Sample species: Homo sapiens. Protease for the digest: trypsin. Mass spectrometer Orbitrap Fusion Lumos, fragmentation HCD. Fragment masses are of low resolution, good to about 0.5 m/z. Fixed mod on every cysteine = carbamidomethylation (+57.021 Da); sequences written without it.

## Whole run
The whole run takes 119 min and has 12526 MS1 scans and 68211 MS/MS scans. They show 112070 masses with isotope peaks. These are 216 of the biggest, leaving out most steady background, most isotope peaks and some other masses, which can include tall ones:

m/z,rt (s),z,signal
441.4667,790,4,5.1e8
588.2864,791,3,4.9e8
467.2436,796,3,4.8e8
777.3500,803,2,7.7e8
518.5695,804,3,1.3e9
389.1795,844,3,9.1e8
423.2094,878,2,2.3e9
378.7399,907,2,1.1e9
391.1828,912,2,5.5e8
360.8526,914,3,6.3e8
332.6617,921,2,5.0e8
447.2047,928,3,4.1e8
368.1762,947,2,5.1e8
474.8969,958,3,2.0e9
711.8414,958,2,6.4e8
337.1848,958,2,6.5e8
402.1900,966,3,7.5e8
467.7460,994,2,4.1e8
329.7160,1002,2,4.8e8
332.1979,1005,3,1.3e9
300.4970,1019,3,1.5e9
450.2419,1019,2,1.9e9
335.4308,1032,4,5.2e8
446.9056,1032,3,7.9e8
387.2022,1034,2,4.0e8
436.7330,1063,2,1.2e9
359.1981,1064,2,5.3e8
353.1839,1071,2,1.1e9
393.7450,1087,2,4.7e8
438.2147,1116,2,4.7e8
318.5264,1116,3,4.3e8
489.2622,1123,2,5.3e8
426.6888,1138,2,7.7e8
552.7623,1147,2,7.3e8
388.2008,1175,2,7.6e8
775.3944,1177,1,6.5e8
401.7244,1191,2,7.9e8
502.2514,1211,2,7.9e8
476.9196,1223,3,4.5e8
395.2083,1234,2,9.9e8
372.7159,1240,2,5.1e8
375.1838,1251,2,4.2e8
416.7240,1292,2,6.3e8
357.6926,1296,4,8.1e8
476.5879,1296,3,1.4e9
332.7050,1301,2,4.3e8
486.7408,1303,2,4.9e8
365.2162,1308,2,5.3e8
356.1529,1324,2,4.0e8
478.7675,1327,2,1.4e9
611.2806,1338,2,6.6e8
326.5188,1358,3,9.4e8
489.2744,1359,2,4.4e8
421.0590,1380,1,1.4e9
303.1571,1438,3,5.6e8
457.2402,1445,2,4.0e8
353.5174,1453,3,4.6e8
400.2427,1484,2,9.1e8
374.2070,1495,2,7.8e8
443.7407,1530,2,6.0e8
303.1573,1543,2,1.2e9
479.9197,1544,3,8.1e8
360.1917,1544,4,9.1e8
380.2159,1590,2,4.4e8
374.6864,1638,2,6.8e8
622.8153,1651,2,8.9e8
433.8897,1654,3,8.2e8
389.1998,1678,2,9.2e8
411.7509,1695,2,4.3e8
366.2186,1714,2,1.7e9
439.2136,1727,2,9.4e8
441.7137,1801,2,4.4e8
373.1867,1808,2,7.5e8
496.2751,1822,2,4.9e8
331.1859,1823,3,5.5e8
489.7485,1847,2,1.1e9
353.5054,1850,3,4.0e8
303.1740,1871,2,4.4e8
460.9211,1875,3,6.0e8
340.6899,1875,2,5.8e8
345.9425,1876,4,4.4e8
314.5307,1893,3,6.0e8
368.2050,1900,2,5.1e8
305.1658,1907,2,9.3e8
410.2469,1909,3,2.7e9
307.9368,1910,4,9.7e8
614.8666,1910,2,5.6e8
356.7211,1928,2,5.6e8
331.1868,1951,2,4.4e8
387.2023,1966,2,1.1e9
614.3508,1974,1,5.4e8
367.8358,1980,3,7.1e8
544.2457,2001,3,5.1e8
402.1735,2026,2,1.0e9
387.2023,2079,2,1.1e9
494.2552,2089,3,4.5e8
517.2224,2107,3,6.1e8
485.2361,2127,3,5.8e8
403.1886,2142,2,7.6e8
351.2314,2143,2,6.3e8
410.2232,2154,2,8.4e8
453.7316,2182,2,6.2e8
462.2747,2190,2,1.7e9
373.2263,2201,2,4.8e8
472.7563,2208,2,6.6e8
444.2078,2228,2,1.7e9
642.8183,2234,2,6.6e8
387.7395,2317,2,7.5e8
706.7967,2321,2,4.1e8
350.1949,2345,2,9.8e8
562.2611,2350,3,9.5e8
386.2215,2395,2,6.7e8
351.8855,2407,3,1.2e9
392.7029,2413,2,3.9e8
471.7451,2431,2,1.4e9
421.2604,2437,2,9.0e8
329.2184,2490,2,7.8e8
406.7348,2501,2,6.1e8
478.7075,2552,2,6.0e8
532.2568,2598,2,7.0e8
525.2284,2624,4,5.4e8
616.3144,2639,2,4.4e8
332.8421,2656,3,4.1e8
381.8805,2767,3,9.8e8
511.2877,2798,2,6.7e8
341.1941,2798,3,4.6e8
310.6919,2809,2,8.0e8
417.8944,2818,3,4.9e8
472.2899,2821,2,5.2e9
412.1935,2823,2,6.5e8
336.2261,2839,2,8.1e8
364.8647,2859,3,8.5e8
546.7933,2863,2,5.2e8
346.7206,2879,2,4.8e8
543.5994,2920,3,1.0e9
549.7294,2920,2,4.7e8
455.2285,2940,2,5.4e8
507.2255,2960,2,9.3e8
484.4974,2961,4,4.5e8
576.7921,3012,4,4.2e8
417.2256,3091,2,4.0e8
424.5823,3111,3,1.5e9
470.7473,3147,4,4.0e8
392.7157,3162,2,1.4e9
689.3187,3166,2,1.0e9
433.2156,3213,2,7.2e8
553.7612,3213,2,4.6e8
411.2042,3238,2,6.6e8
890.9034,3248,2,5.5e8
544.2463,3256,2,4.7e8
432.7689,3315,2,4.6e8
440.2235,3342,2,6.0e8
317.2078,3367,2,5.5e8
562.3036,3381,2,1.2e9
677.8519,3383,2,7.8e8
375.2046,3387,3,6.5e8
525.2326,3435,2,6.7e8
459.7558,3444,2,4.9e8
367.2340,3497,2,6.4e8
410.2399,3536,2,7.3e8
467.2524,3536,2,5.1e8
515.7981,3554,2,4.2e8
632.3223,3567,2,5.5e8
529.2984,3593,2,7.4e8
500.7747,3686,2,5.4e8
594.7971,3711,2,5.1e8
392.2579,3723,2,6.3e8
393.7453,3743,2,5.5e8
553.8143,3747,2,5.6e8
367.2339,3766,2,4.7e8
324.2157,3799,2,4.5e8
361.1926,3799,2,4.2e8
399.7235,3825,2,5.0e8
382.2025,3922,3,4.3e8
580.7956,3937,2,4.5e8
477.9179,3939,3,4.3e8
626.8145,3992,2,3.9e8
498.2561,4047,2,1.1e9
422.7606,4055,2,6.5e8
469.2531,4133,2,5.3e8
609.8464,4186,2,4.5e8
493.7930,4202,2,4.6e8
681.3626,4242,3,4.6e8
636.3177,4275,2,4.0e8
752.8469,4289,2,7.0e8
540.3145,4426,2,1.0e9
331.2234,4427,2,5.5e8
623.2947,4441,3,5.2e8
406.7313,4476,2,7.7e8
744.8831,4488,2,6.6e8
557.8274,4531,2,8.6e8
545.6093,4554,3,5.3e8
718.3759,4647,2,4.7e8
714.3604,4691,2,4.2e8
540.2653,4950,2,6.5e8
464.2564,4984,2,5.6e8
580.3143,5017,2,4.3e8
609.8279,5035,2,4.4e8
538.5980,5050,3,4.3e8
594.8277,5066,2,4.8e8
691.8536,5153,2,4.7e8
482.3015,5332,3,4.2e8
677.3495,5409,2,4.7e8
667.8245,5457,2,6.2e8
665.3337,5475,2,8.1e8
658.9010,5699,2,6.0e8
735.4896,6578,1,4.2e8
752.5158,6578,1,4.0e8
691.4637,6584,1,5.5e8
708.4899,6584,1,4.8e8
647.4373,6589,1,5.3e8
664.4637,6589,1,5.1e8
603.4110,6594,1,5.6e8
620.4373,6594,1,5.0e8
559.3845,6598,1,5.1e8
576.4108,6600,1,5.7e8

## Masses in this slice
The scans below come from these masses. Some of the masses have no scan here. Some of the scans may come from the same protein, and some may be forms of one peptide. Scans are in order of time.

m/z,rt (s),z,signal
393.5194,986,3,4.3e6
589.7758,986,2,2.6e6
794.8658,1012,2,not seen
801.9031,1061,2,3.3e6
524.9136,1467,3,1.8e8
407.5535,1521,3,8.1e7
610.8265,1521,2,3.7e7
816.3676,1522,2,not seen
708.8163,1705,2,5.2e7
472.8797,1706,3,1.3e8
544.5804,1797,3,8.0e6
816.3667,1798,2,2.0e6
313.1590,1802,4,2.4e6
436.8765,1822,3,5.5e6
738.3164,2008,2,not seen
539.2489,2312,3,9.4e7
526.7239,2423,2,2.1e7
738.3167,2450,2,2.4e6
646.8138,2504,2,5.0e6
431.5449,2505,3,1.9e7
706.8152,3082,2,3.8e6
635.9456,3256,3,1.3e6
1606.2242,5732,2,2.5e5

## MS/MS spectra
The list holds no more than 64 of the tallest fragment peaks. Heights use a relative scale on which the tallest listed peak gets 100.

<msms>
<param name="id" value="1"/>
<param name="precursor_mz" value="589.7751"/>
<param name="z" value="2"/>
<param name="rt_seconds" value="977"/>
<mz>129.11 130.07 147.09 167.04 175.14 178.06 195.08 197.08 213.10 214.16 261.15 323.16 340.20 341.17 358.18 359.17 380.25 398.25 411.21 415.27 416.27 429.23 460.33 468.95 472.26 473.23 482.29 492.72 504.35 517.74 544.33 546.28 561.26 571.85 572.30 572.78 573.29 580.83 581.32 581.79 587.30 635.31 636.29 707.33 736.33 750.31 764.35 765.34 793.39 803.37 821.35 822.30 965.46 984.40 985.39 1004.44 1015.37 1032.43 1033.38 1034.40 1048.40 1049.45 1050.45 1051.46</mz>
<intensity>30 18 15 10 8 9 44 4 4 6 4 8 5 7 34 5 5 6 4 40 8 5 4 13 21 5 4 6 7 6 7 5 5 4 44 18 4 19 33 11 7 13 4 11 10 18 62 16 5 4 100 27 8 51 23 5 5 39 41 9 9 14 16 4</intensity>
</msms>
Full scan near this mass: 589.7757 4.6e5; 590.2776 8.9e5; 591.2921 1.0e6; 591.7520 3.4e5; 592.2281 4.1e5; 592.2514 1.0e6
Putative peptide: GREEYEGPNK
Chance of being right: 99%
From: Splicing factor, proline- and glutamine-rich (SFPQ, P23246)
Peak assignments:
y1 +K: 147.09
y2 +N: 261.15
y3 +P: 358.18
y4 +G: 415.27
y5 +E: 544.33
y6 +Y: 707.33
y8 +EE: 965.46
y9++ +R: 561.26
b2 +GR: 214.16
b4 +EE: 472.26
b5 +Y: 635.31
b6 +E: 764.35
b7 +G: 821.35
b9 +PN: 1032.43
y1-H2O: 129.11
y3-H2O: 340.20
y3-NH3: 341.17
y4-NH3: 398.25
b2-NH3: 197.08
b7-H2O: 803.37
b9-NH3: 1015.37
a6: 736.33
a7: 793.39
a9: 1004.44
prec-H2O++: 580.83
y3 isotope: 359.17
y4 isotope: 416.27
b4 isotope: 473.23
b5 isotope: 636.29
b6 isotope: 765.34
b7 isotope: 822.30

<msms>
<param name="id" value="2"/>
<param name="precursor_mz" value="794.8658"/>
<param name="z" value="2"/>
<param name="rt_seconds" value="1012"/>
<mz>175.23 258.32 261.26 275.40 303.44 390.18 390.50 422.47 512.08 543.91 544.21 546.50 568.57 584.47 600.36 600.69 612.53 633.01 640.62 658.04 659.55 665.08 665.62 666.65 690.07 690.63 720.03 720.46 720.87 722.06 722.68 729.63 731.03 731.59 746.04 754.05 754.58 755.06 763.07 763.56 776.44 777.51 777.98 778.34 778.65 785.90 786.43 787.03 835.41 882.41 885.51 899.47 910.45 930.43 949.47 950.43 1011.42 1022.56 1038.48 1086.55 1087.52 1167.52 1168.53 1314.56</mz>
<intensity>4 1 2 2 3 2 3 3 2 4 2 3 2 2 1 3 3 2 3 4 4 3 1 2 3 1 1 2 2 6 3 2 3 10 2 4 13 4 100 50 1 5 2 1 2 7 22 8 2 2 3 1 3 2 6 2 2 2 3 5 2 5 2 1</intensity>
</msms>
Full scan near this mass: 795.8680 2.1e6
Putative peptide: MEELHNQEM[Oxidation]QKR
Chance of being right: 99%
From: Splicing factor, proline- and glutamine-rich (SFPQ, P23246)
Peak assignments:
y1 +R: 175.23
y2 +K: 303.44
y6: 835.41
y7 +N: 949.47
y8 +H: 1086.55
y8++: 543.91
y10++ +EL: 665.08
b2 +ME: 261.26
b6: 754.58
b7 +Q: 882.41
prec-H2O++: 785.90
y7 isotope: 950.43
y8 isotope: 1087.52

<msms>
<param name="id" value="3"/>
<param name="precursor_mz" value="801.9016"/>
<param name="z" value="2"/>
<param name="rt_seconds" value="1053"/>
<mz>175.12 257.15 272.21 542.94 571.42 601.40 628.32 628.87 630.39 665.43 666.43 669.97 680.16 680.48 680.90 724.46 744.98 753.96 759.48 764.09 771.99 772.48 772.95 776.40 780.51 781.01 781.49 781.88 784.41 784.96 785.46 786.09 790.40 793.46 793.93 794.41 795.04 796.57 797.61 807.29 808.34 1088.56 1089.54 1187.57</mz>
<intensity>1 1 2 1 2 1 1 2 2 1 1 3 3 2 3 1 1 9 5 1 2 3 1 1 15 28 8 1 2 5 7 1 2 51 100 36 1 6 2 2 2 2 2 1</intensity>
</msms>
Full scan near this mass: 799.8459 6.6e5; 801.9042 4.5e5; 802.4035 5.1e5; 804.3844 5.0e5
Putative peptide: [Carbamyl]-GREEYEGPNKKPR
Chance of being right: 35%
From: Splicing factor, proline- and glutamine-rich (SFPQ, P23246), if the peptide is right
Peak assignments:
y7: 796.57
b6: 807.29
y7 isotope: 797.61

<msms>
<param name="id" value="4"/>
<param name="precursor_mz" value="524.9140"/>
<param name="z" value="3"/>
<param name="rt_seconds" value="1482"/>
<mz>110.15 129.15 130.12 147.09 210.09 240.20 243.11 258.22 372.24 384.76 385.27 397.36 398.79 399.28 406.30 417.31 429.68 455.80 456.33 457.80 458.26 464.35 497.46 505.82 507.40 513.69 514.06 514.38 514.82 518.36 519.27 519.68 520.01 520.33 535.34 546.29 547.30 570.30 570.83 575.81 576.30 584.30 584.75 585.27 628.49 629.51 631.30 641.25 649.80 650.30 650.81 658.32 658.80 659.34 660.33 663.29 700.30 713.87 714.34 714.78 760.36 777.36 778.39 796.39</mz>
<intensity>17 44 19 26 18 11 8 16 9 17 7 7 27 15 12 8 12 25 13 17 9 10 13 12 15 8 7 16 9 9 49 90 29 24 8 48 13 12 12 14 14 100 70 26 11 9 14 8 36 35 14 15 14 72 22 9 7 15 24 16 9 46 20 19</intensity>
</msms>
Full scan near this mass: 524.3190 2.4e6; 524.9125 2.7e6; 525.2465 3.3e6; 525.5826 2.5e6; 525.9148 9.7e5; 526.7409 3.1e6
Putative peptide: RMEELHNQEMQK
Chance of being right: 99%
From: Splicing factor, proline- and glutamine-rich (SFPQ, P23246)
Peak assignments:
y1 +K: 147.09
y3 +MQ: 406.30
y4 +E: 535.34
y5 +Q: 663.29
y6 +N: 777.36
y7++ +H: 457.80
y8++ +L: 514.38
b3 +RME: 417.31
b4 +E: 546.29
b5 +L: 659.34
b6 +H: 796.39
b6++: 398.79
b7++ +N: 455.80
b8++ +Q: 519.68
b9++ +E: 584.30
b10++ +M: 649.80
b11++ +Q: 713.87
y6-NH3: 760.36
a5: 631.30
a1 or y1-H2O: 129.15
prec-H2O+++: 519.27
imm(H): 110.15
b4 isotope: 547.30
b5 isotope: 660.33

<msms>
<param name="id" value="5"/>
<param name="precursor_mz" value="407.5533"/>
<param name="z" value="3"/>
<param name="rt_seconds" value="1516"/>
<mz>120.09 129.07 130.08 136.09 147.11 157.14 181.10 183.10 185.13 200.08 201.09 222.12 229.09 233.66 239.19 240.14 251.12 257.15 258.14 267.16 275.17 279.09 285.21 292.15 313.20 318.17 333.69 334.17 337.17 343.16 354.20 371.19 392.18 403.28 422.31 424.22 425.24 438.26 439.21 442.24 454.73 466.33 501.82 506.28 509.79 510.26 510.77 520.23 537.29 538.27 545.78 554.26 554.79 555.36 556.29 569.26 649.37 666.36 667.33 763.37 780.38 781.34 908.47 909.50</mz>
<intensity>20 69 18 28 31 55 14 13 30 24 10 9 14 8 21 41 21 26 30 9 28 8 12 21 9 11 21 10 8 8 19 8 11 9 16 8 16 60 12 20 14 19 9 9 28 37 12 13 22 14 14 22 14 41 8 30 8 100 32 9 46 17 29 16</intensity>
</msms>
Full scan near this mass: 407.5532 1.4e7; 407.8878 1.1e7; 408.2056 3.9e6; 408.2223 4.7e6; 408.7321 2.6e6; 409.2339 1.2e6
Putative peptide: LAQKNPMYQK
Chance of being right: 99%
From: Splicing factor, proline- and glutamine-rich (SFPQ, P23246)
Peak assignments:
y1 +K: 147.11
y2 +Q: 275.17
y3 +Y: 438.26
y4 +M: 569.26
y5 +P: 666.36
y5++: 333.69
y6 +N: 780.38
y7 +K: 908.47
y7++: 454.73
y9++ +AQ: 554.26
b2 +LA: 185.13
b3 +Q: 313.20
b5 +KN: 555.36
b7++ +PM: 392.18
y1-H2O: 129.07
y2-H2O: 257.15
y2-NH3: 258.14
y6-NH3: 763.37
b4-NH3: 424.22
b5-H2O: 537.29
a2: 157.14
a3 or y4++: 285.21
imm(Y): 136.09
y3 isotope: 439.21
b5 isotope: 556.29
y5 isotope: 667.33
y6 isotope: 781.34
y7 isotope: 909.50

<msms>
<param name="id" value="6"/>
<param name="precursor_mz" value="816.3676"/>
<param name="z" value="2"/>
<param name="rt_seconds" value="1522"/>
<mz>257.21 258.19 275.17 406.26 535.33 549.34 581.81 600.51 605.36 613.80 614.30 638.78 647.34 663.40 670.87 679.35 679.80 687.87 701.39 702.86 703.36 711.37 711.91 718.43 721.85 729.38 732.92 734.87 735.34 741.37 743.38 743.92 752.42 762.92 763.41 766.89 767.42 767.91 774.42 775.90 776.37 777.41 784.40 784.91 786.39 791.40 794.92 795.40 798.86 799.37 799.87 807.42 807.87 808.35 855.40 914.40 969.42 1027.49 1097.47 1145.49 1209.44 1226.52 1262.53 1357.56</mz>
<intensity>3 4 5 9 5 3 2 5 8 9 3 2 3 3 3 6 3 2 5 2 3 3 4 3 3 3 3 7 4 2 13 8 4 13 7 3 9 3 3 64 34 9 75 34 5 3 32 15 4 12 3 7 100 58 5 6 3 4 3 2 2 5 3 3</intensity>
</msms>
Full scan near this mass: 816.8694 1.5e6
Against scan 4, the neutral mass is about 59.00 Da heavier. The peaks in common include that scan's y3, y4, y5 and y6. Moved by the same mass, divided by the ion's charge: scan 4's b4 to 605.36, b5 to 718.43, b6 to 855.40, b9++ to 613.80, b11++ to 743.38.
Putative peptide: [Carbamyl]-RM[Oxidation]EELHNQEMQK
Chance of being right: 55%
From: Splicing factor, proline- and glutamine-rich (SFPQ, P23246), if the peptide is right
Peak assignments:
y2 +QK: 275.17
y3 +M: 406.26
y4 +E: 535.33
y5 +Q: 663.40
y6 +N: 777.41
y7 +H: 914.40
y8 +L: 1027.49
b4: 605.36
b5 +L: 718.43
b6 +H: 855.40
b7 +N: 969.42
b8 +Q: 1097.47
b9 +E: 1226.52
b9++: 613.80
b10 +M: 1357.56
b11++ +Q: 743.38
y2-H2O: 257.21
y2-NH3: 258.19
b5-NH3: 701.39
b9-NH3: 1209.44
prec-H2O++: 807.42
prec-NH3++: 808.35

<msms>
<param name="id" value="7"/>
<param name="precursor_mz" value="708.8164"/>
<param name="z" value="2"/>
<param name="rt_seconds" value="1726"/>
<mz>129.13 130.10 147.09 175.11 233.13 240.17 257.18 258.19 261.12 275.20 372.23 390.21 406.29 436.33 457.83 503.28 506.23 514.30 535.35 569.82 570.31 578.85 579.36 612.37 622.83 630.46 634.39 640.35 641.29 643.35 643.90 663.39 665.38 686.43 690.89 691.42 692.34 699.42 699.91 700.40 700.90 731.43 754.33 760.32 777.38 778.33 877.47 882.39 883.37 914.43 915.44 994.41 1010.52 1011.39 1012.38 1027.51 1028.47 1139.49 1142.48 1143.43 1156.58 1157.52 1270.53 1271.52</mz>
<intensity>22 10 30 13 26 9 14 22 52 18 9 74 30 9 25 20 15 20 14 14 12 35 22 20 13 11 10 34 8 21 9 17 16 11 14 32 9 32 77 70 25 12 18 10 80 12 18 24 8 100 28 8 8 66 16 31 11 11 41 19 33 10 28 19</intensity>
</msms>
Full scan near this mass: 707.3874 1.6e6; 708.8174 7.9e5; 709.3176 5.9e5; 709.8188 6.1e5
Compared with scan 4, the neutral mass is about 156.10 Da lighter. Recurring here: scan 4's y1, y3, y4, y5, y6, y7++ and y8++. Moved by the same mass: that scan's b3 to 261.12 (b2 here), b4 to 390.21 (b3 here), b5 to 503.28 (b4 here), b6 to 640.35 (b5 here).
Putative peptide: MEELHNQEMQK
Chance of being right: 99%
From: Splicing factor, proline- and glutamine-rich (SFPQ, P23246)
Peak assignments:
y1 +K: 147.09
y2 +Q: 275.20
y3 +M: 406.29
y4 +E: 535.35
y5 +Q: 663.39
y6 +N: 777.38
y7 +H: 914.43
y7++: 457.83
y8 +L: 1027.51
y8++: 514.30
y9 +E: 1156.58
y9++: 578.85
y10++ +E: 643.35
b2 +ME: 261.12
b3 +E: 390.21
b4 +L: 503.28
b5 +H: 640.35
b6 +N: 754.33
b7 +Q: 882.39
b8 +E: 1011.39
b9 +M: 1142.48
b10 +Q: 1270.53
y1-H2O: 129.13
y2-H2O: 257.18
y2-NH3: 258.19
y6-NH3: 760.32
y8-NH3: 1010.52
y9-NH3: 1139.49
b3-H2O: 372.23
b8-NH3: 994.41
a2: 233.13
prec-H2O++: 699.91
b5 isotope: 641.29
y6 isotope: 778.33
b7 isotope: 883.37
y7 isotope: 915.44
b8 isotope: 1012.38
y8 isotope: 1028.47
b9 isotope: 1143.43
y9 isotope: 1157.52
b10 isotope: 1271.52

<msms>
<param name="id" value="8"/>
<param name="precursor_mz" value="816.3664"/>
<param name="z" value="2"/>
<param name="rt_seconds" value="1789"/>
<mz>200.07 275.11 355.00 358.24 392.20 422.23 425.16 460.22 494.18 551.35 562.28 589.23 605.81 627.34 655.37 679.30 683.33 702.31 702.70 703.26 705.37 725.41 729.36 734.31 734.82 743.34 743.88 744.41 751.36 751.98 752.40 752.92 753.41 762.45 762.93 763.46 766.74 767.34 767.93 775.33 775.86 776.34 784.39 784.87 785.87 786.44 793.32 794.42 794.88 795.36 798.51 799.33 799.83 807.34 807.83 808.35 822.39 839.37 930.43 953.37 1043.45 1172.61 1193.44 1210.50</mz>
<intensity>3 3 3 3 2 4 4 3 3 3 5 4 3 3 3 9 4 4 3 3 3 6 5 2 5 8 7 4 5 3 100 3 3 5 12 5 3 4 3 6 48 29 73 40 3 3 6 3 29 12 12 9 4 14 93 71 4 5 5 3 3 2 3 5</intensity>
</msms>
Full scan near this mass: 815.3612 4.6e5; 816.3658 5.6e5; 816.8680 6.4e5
Putative peptide: [Carbamyl]-RMEELHNQEM[Oxidation]QK
Chance of being right: 50%
From: Splicing factor, proline- and glutamine-rich (SFPQ, P23246), if the peptide is right
Peak assignments:
y2 +QK: 275.11
y3 +M[Oxidation]: 422.23
y4 +E: 551.35
y5 +Q: 679.30
y6 +N: 793.32
y7 +H: 930.43
y8 +L: 1043.45
y9 +E: 1172.61
b1 +[Carbamyl]-R: 200.07
b3 +ME: 460.22
b4 +E: 589.23
b5 +L: 702.31
b6 +H: 839.37
b7 +N: 953.37
b9 +QE: 1210.50
b11++ +M[Oxidation]Q: 743.34
y6-H2O: 775.33
y6-NH3: 776.34
b6-NH3: 822.39
b9-NH3: 1193.44
prec-H2O++: 807.83
prec-NH3++: 808.35
y6 isotope: 794.42

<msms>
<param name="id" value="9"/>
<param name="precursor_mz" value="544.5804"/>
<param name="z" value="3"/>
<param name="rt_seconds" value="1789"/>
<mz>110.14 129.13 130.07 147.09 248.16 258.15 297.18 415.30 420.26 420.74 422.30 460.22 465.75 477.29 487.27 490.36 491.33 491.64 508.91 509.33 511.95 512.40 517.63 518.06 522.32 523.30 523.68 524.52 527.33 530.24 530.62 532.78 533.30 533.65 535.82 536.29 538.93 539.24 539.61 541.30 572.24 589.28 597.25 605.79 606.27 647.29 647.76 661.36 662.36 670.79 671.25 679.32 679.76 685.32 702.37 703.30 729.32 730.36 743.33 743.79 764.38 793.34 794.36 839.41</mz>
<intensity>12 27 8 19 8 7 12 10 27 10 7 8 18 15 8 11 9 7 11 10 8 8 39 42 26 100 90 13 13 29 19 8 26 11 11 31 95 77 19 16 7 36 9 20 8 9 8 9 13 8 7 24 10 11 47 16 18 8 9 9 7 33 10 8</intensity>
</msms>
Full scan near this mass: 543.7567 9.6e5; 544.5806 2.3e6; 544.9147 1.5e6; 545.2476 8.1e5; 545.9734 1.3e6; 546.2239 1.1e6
Relative to scan 4, this peptide measures about 59.00 Da heavier. Recurring here: scan 4's y1. Moved by the same mass, divided by the ion's charge: that scan's b10++ to 679.76, b11++ to 743.33.
Putative peptide: [Carbamyl]-RMEELHNQEM[Oxidation]QK
Chance of being right: 65%
From: Splicing factor, proline- and glutamine-rich (SFPQ, P23246), if the peptide is right
Peak assignments:
y1 +K: 147.09
y3 +M[Oxidation]Q: 422.30
y5 +QE: 679.32
y6 +N: 793.34
y7++ +H: 465.75
y8++ +L: 522.32
b3 +[Carbamyl]-RME: 460.22
b4 +E: 589.28
b5 +L: 702.37
b6 +H: 839.41
b6++: 420.26
b7++ +N: 477.29
b8++ +Q: 541.30
b9++ +E: 605.79
b10++ +M[Oxidation]: 679.76
b11++ +Q: 743.33
y1-H2O: 129.13
y2-NH3: 258.15
b4-NH3: 572.24
b5-NH3: 685.32
prec-H2O+++: 538.93
imm(H): 110.14
b5 isotope: 703.30
y6 isotope: 794.36

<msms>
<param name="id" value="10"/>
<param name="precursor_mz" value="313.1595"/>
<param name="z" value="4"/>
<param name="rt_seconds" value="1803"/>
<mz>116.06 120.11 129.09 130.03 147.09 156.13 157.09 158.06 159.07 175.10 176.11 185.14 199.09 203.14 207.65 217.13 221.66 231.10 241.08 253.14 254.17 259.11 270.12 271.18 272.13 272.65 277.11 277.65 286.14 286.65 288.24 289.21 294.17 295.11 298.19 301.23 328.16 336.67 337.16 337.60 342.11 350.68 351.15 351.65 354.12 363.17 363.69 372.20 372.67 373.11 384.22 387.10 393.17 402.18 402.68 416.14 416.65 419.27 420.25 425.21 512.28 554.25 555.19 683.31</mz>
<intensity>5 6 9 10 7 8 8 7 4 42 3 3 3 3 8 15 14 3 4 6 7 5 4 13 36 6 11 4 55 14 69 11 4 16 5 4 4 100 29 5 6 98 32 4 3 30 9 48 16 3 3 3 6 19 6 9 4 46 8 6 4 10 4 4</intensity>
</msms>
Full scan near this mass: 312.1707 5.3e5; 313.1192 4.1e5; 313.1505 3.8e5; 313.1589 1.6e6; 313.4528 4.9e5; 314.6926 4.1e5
Putative peptide: RREEEMMIR
Chance of being right: 99%
From: Splicing factor, proline- and glutamine-rich (SFPQ, P23246)
Peak assignments:
y1 +R: 175.10
y2 +I: 288.24
y3 +M: 419.27
b3++ +RRE: 221.66
b4++ +E: 286.14
b5++ +E: 350.68
b6++ +M: 416.14
y2-NH3: 271.18
y3-NH3: 402.18
b2-H2O: 295.11
b4-H2O++: 277.11
a1: 129.09
y1-H2O or b2++: 157.09
y3 isotope: 420.25

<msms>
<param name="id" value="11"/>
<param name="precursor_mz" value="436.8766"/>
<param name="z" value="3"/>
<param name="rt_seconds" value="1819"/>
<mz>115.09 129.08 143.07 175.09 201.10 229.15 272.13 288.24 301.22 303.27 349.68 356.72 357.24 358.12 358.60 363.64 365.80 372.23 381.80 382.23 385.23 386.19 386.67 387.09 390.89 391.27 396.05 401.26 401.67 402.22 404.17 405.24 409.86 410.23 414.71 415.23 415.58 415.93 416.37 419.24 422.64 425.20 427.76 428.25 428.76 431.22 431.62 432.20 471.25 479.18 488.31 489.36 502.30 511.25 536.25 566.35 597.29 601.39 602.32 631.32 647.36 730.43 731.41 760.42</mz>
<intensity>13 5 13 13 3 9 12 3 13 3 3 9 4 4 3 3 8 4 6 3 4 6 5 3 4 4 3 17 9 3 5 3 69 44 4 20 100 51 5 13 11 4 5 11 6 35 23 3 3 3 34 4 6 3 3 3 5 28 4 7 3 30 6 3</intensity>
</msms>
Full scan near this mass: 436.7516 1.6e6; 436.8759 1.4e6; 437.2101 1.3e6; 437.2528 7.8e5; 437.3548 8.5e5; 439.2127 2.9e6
Putative peptide: no peptide assigned

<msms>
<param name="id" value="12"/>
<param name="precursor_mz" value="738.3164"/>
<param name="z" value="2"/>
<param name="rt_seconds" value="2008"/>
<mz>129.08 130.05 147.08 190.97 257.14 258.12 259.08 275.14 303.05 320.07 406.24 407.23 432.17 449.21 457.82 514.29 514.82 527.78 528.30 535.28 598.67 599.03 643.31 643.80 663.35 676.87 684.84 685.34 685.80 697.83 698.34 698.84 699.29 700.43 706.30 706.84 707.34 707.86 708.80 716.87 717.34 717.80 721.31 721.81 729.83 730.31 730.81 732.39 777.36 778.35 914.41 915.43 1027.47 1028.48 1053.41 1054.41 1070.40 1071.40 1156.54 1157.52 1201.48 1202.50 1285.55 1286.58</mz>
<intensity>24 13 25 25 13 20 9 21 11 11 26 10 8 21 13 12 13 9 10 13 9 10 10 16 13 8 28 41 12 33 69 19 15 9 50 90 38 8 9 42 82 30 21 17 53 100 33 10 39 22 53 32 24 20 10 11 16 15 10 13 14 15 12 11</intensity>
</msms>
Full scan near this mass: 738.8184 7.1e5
Relative to scan 7, the neutral mass is about 59.00 Da heavier. Shared peaks include that scan's y5, y6, y7, y7++, y8, y8++, y9 and y10++. Moved by the same mass: scan 7's b2 to 320.07, b3 to 449.21, b8 to 1070.40, b9 to 1201.48.
Putative peptide: [Carbamyl]-M[Oxidation]EELHNQEMQK
Chance of being right: 90%
From: Splicing factor, proline- and glutamine-rich (SFPQ, P23246)
Peak assignments:
y1 +K: 147.08
y2 +Q: 275.14
y3 +M: 406.24
y4 +E: 535.28
y5 +Q: 663.35
y6 +N: 777.36
y7 +H: 914.41
y7++: 457.82
y8 +L: 1027.47
y8++: 514.29
y9 +E: 1156.54
y10 +E: 1285.55
y10++: 643.31
b1 +[Carbamyl]-M[Oxidation]: 190.97
b2 +E: 320.07
b3 +E: 449.21
b8: 1070.40
b9 +M: 1201.48
y1-H2O: 129.08
y2-H2O: 257.14
y2-NH3: 258.12
b8-NH3: 1053.41
y6 isotope: 778.35
y7 isotope: 915.43
y8 isotope: 1028.48
y10 isotope: 1286.58

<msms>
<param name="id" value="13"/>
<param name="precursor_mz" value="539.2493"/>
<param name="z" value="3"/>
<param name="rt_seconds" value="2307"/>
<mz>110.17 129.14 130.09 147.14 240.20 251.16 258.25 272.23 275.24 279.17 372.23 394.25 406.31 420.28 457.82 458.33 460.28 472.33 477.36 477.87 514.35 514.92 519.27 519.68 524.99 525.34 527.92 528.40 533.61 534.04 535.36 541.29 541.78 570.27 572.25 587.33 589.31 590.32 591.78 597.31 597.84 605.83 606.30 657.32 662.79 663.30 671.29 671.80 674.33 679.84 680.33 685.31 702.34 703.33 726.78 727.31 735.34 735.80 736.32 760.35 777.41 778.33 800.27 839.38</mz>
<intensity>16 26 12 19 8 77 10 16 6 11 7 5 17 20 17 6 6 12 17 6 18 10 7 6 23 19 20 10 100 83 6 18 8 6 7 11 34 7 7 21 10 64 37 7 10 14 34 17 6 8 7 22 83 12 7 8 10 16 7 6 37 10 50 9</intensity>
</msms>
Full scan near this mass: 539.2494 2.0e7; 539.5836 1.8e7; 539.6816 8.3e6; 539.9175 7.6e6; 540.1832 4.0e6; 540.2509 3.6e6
Putative peptide: [Carbamyl]-RMEELHNQEMQK
Chance of being right: 45%
From: Splicing factor, proline- and glutamine-rich (SFPQ, P23246), if the peptide is right
Peak assignments:
y1 +K: 147.14
y2 +Q: 275.24
y3 +M: 406.31
y4 +E: 535.36
y5 +Q: 663.30
y6 +N: 777.41
y7++ +H: 457.82
y8++ +L: 514.35
b3 +[Carbamyl]-RME: 460.28
b4 +E: 589.31
b5 +L: 702.34
b6 +H: 839.38
b6++: 420.28
b7++ +N: 477.36
b8++ +Q: 541.29
b9++ +E: 605.83
b10++ +M: 671.29
b11++ +Q: 735.34
y1-H2O: 129.14
y6-NH3: 760.35
b4-NH3: 572.25
b5-NH3: 685.31
a5: 674.33
prec-H2O+++: 533.61
imm(H): 110.17
b4 isotope: 590.32
b5 isotope: 703.33
y6 isotope: 778.33

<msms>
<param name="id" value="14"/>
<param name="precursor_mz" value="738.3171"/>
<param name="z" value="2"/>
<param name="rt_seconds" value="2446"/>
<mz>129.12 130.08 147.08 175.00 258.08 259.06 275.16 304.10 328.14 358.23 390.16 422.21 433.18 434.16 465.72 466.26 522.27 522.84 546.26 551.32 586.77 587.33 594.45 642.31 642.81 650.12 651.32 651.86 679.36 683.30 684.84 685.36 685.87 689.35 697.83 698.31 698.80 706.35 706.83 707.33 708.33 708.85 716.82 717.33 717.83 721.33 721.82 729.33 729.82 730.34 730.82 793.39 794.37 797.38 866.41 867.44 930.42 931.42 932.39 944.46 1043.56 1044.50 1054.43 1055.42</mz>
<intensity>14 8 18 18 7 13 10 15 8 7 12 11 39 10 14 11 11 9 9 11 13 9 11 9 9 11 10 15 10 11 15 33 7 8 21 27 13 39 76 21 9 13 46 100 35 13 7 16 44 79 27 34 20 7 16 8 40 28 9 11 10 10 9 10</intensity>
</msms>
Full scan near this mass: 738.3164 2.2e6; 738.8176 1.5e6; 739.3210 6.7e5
Putative peptide: [Carbamyl]-MEELHNQEM[Oxidation]QK
Chance of being right: 90%
From: Splicing factor, proline- and glutamine-rich (SFPQ, P23246)
Peak assignments:
y2 +QK: 275.16
y3 +M[Oxidation]: 422.21
y4 +E: 551.32
y5 +Q: 679.36
y6 +N: 793.39
y7 +H: 930.42
y7++: 465.72
y8 +L: 1043.56
y8++: 522.27
y9++ +E: 586.77
b1 +[Carbamyl]-M: 175.00
b2 +E: 304.10
b3 +E: 433.18
b4 +L: 546.26
b5 +H: 683.30
b6 +N: 797.38
b8 +QE: 1054.43
y1-H2O: 129.12
y2-NH3: 258.08
y1 or a1: 147.08
prec-H2O++: 729.33
b3 isotope: 434.16
y6 isotope: 794.37
y7 isotope: 931.42

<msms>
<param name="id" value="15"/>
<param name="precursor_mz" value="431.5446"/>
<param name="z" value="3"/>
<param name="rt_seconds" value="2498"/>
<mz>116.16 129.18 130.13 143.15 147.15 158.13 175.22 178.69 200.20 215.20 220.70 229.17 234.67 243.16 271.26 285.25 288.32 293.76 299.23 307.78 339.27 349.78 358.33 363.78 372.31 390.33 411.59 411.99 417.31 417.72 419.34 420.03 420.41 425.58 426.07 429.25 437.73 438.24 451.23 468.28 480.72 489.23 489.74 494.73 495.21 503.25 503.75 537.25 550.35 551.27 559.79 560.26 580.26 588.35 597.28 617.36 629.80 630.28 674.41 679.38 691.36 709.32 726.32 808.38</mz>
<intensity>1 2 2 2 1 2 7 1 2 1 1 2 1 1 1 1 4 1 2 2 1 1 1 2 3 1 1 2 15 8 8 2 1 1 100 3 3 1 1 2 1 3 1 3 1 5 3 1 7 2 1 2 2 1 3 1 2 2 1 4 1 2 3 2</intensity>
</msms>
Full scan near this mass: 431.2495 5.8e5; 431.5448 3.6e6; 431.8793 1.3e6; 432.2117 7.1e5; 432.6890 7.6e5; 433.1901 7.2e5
Relative to scan 10, this peptide measures about 43.00 Da heavier. The peaks in common include scan 10's y1, y2 and y3. Moved by the same mass, divided by the ion's charge: that scan's b5++ to 372.31, b6++ to 437.73.
Putative peptide: [Carbamyl]-RREEEMMIR
Chance of being right: 90%
From: Splicing factor, proline- and glutamine-rich (SFPQ, P23246)
Peak assignments:
y1 +R: 175.22
y2 +I: 288.32
y3 +M: 419.34
y4 +M: 550.35
y5 +E: 679.38
b5++: 372.31
b6++ +M: 437.73
b7++ +M: 503.25
y4 isotope: 551.27

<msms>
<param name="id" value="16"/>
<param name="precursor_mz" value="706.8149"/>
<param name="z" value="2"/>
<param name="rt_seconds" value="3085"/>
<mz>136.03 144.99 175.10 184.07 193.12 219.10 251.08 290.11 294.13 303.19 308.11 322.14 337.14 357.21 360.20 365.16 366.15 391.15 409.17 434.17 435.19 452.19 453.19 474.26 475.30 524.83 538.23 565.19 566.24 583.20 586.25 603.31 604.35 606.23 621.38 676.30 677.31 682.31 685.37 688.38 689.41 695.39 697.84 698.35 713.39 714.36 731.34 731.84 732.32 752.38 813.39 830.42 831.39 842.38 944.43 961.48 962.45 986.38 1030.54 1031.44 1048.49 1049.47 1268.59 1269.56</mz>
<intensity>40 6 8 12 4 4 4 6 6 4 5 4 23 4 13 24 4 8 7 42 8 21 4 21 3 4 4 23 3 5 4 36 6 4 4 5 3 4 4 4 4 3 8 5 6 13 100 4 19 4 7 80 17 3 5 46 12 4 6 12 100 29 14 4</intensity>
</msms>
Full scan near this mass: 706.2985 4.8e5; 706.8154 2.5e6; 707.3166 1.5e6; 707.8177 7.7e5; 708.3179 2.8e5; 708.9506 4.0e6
Putative peptide: TGYNM[Oxidation]VQENGQR
Chance of being right: 99%
From: Probable RNA-binding protein 46 (RBM46, Q8TBY0)
Peak assignments:
y1 +R: 175.10
y2 +Q: 303.19
y3 +G: 360.20
y4 +N: 474.26
y5 +E: 603.31
y6 +Q: 731.34
y7 +V: 830.42
b3 +TGY: 322.14
b5 +NM[Oxidation]: 583.20
b6 +V: 682.31
y5-NH3: 586.25
y6-H2O: 713.39
y6-NH3: 714.36
y7-NH3: 813.39
b5-H2O: 565.19
a3: 294.13
prec-H2O++: 697.84
imm(Y): 136.03
y4 isotope: 475.30
y5 isotope: 604.35
y7 isotope: 831.39

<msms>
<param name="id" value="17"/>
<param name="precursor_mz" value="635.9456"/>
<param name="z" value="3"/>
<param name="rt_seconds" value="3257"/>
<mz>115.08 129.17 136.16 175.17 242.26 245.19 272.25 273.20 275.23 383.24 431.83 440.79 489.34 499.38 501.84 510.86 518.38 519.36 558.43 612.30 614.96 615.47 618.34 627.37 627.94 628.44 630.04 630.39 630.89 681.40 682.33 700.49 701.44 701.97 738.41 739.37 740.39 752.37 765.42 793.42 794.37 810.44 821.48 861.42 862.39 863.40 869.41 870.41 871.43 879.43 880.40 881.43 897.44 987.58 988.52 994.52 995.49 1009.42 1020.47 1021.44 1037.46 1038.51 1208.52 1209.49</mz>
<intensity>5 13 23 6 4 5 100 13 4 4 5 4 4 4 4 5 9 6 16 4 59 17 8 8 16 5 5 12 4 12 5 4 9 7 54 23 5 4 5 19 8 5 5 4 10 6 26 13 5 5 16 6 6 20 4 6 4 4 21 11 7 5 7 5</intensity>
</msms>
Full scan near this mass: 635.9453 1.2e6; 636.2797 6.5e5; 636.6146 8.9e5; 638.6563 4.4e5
Putative peptide: QREESYSR[Deamidated]MGYMDPR
Chance of being right: 99%
From: Splicing factor, proline- and glutamine-rich (SFPQ, P23246)
Peak assignments:
y1 +R: 175.17
y2 +P: 272.25
y4 +MD: 518.38
y5 +Y: 681.40
y6 +G: 738.41
y7 +M: 869.41
b5: 630.39
b6 +Y: 793.42
b7 +S: 880.40
b7++: 440.79
b8 +R[Deamidated]: 1037.46
b5-H2O: 612.30
b7-H2O: 862.39
b8-NH3: 1020.47
a6: 765.42
imm(Y): 136.16
y6 isotope: 739.37
b6 isotope: 794.37
y7 isotope: 870.41
b7 isotope: 881.43
b8-NH3 isotope: 1021.44
b8 isotope: 1038.51

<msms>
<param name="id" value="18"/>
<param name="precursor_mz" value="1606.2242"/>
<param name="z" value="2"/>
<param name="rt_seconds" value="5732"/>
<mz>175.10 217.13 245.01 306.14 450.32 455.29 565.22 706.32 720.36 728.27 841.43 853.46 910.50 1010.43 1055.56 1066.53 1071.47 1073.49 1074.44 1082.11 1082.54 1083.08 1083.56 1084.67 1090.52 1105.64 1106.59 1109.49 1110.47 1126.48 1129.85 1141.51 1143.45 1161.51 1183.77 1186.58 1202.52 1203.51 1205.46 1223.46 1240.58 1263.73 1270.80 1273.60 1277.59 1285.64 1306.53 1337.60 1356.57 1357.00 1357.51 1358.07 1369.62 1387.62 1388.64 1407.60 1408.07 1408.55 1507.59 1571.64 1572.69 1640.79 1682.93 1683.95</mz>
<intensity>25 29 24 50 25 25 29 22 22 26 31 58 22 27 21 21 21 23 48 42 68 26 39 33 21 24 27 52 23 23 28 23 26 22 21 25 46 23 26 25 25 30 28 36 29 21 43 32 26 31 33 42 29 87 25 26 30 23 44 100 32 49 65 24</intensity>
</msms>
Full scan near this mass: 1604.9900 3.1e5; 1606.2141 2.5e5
Putative peptide: FPPLGGGGGIGYEANPGVPPATMSGSMM[Oxidation]GSDMR
Chance of being right: 45%
Other contenders: FPPLGGGGGIGYEANPGVPPATMSGSM[Oxidation]MGSDMR, 40%
From: Splicing factor, proline- and glutamine-rich (SFPQ, P23246)
Peak assignments for the first candidate:
y1 +R: 175.10
y2 +M: 306.14
y5 +GSD: 565.22
y10: 1074.44
y11 +M: 1205.46
y12 +T: 1306.53
y15 +PPA: 1571.64
b2 +FP: 245.01
b4 +PL: 455.29
b10: 853.46
b11 +G: 910.50
b12 +Y: 1073.49
b13 +E: 1202.52
b14 +A: 1273.60
b15 +N: 1387.62
b18 +PGV: 1640.79
b12-H2O: 1055.56
b15-H2O: 1369.62
a2: 217.13
b13 isotope: 1203.51
b15 isotope: 1388.64
y15 isotope: 1572.69

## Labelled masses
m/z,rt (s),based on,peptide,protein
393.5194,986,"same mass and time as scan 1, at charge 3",GREEYEGPNK,SFPQ
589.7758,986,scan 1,GREEYEGPNK,SFPQ
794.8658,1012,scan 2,MEELHNQEM[Oxidation]QKR,SFPQ
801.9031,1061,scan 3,[Carbamyl]-GREEYEGPNKKPR (only a guess),"SFPQ, if the peptide is right"
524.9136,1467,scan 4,RMEELHNQEMQK,SFPQ
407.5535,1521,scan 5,LAQKNPMYQK,SFPQ
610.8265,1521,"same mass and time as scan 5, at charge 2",LAQKNPMYQK,SFPQ
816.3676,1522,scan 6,[Carbamyl]-RM[Oxidation]EELHNQEMQK (uncertain),"SFPQ, if the peptide is right"
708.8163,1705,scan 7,MEELHNQEMQK,SFPQ
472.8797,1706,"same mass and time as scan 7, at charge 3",MEELHNQEMQK,SFPQ
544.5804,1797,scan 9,[Carbamyl]-RMEELHNQEM[Oxidation]QK (uncertain),"SFPQ, if the peptide is right"
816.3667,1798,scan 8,[Carbamyl]-RMEELHNQEM[Oxidation]QK (uncertain),"SFPQ, if the peptide is right"
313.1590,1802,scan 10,RREEEMMIR,SFPQ
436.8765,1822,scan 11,unlabelled,-
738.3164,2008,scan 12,[Carbamyl]-M[Oxidation]EELHNQEMQK,SFPQ
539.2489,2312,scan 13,[Carbamyl]-RMEELHNQEMQK (only a guess),"SFPQ, if the peptide is right"
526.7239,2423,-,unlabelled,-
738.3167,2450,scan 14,[Carbamyl]-MEELHNQEM[Oxidation]QK,SFPQ
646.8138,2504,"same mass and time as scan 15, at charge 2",[Carbamyl]-RREEEMMIR,SFPQ
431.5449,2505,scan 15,[Carbamyl]-RREEEMMIR,SFPQ
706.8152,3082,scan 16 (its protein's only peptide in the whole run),TGYNM[Oxidation]VQENGQR,RBM46 (rests on one peptide)
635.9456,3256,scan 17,QREESYSR[Deamidated]MGYMDPR,SFPQ
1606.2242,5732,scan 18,FPPLGGGGGIGYEANPGVPPATMSGSMM[Oxidation]GSDMR (site uncertain),SFPQ

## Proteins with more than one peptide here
- Scans 1, 2, 4, 5, 7, 10, 12, 14, 15, 17 and 18: 8 peptides of Splicing factor, proline- and glutamine-rich (SFPQ, P23246). These scans cover residues 463-472, 548-560, 573-581, 592-606, 631-663 and 694-703 of its 707 residues. Scans 3, 6, 8, 9 and 13 may belong here too.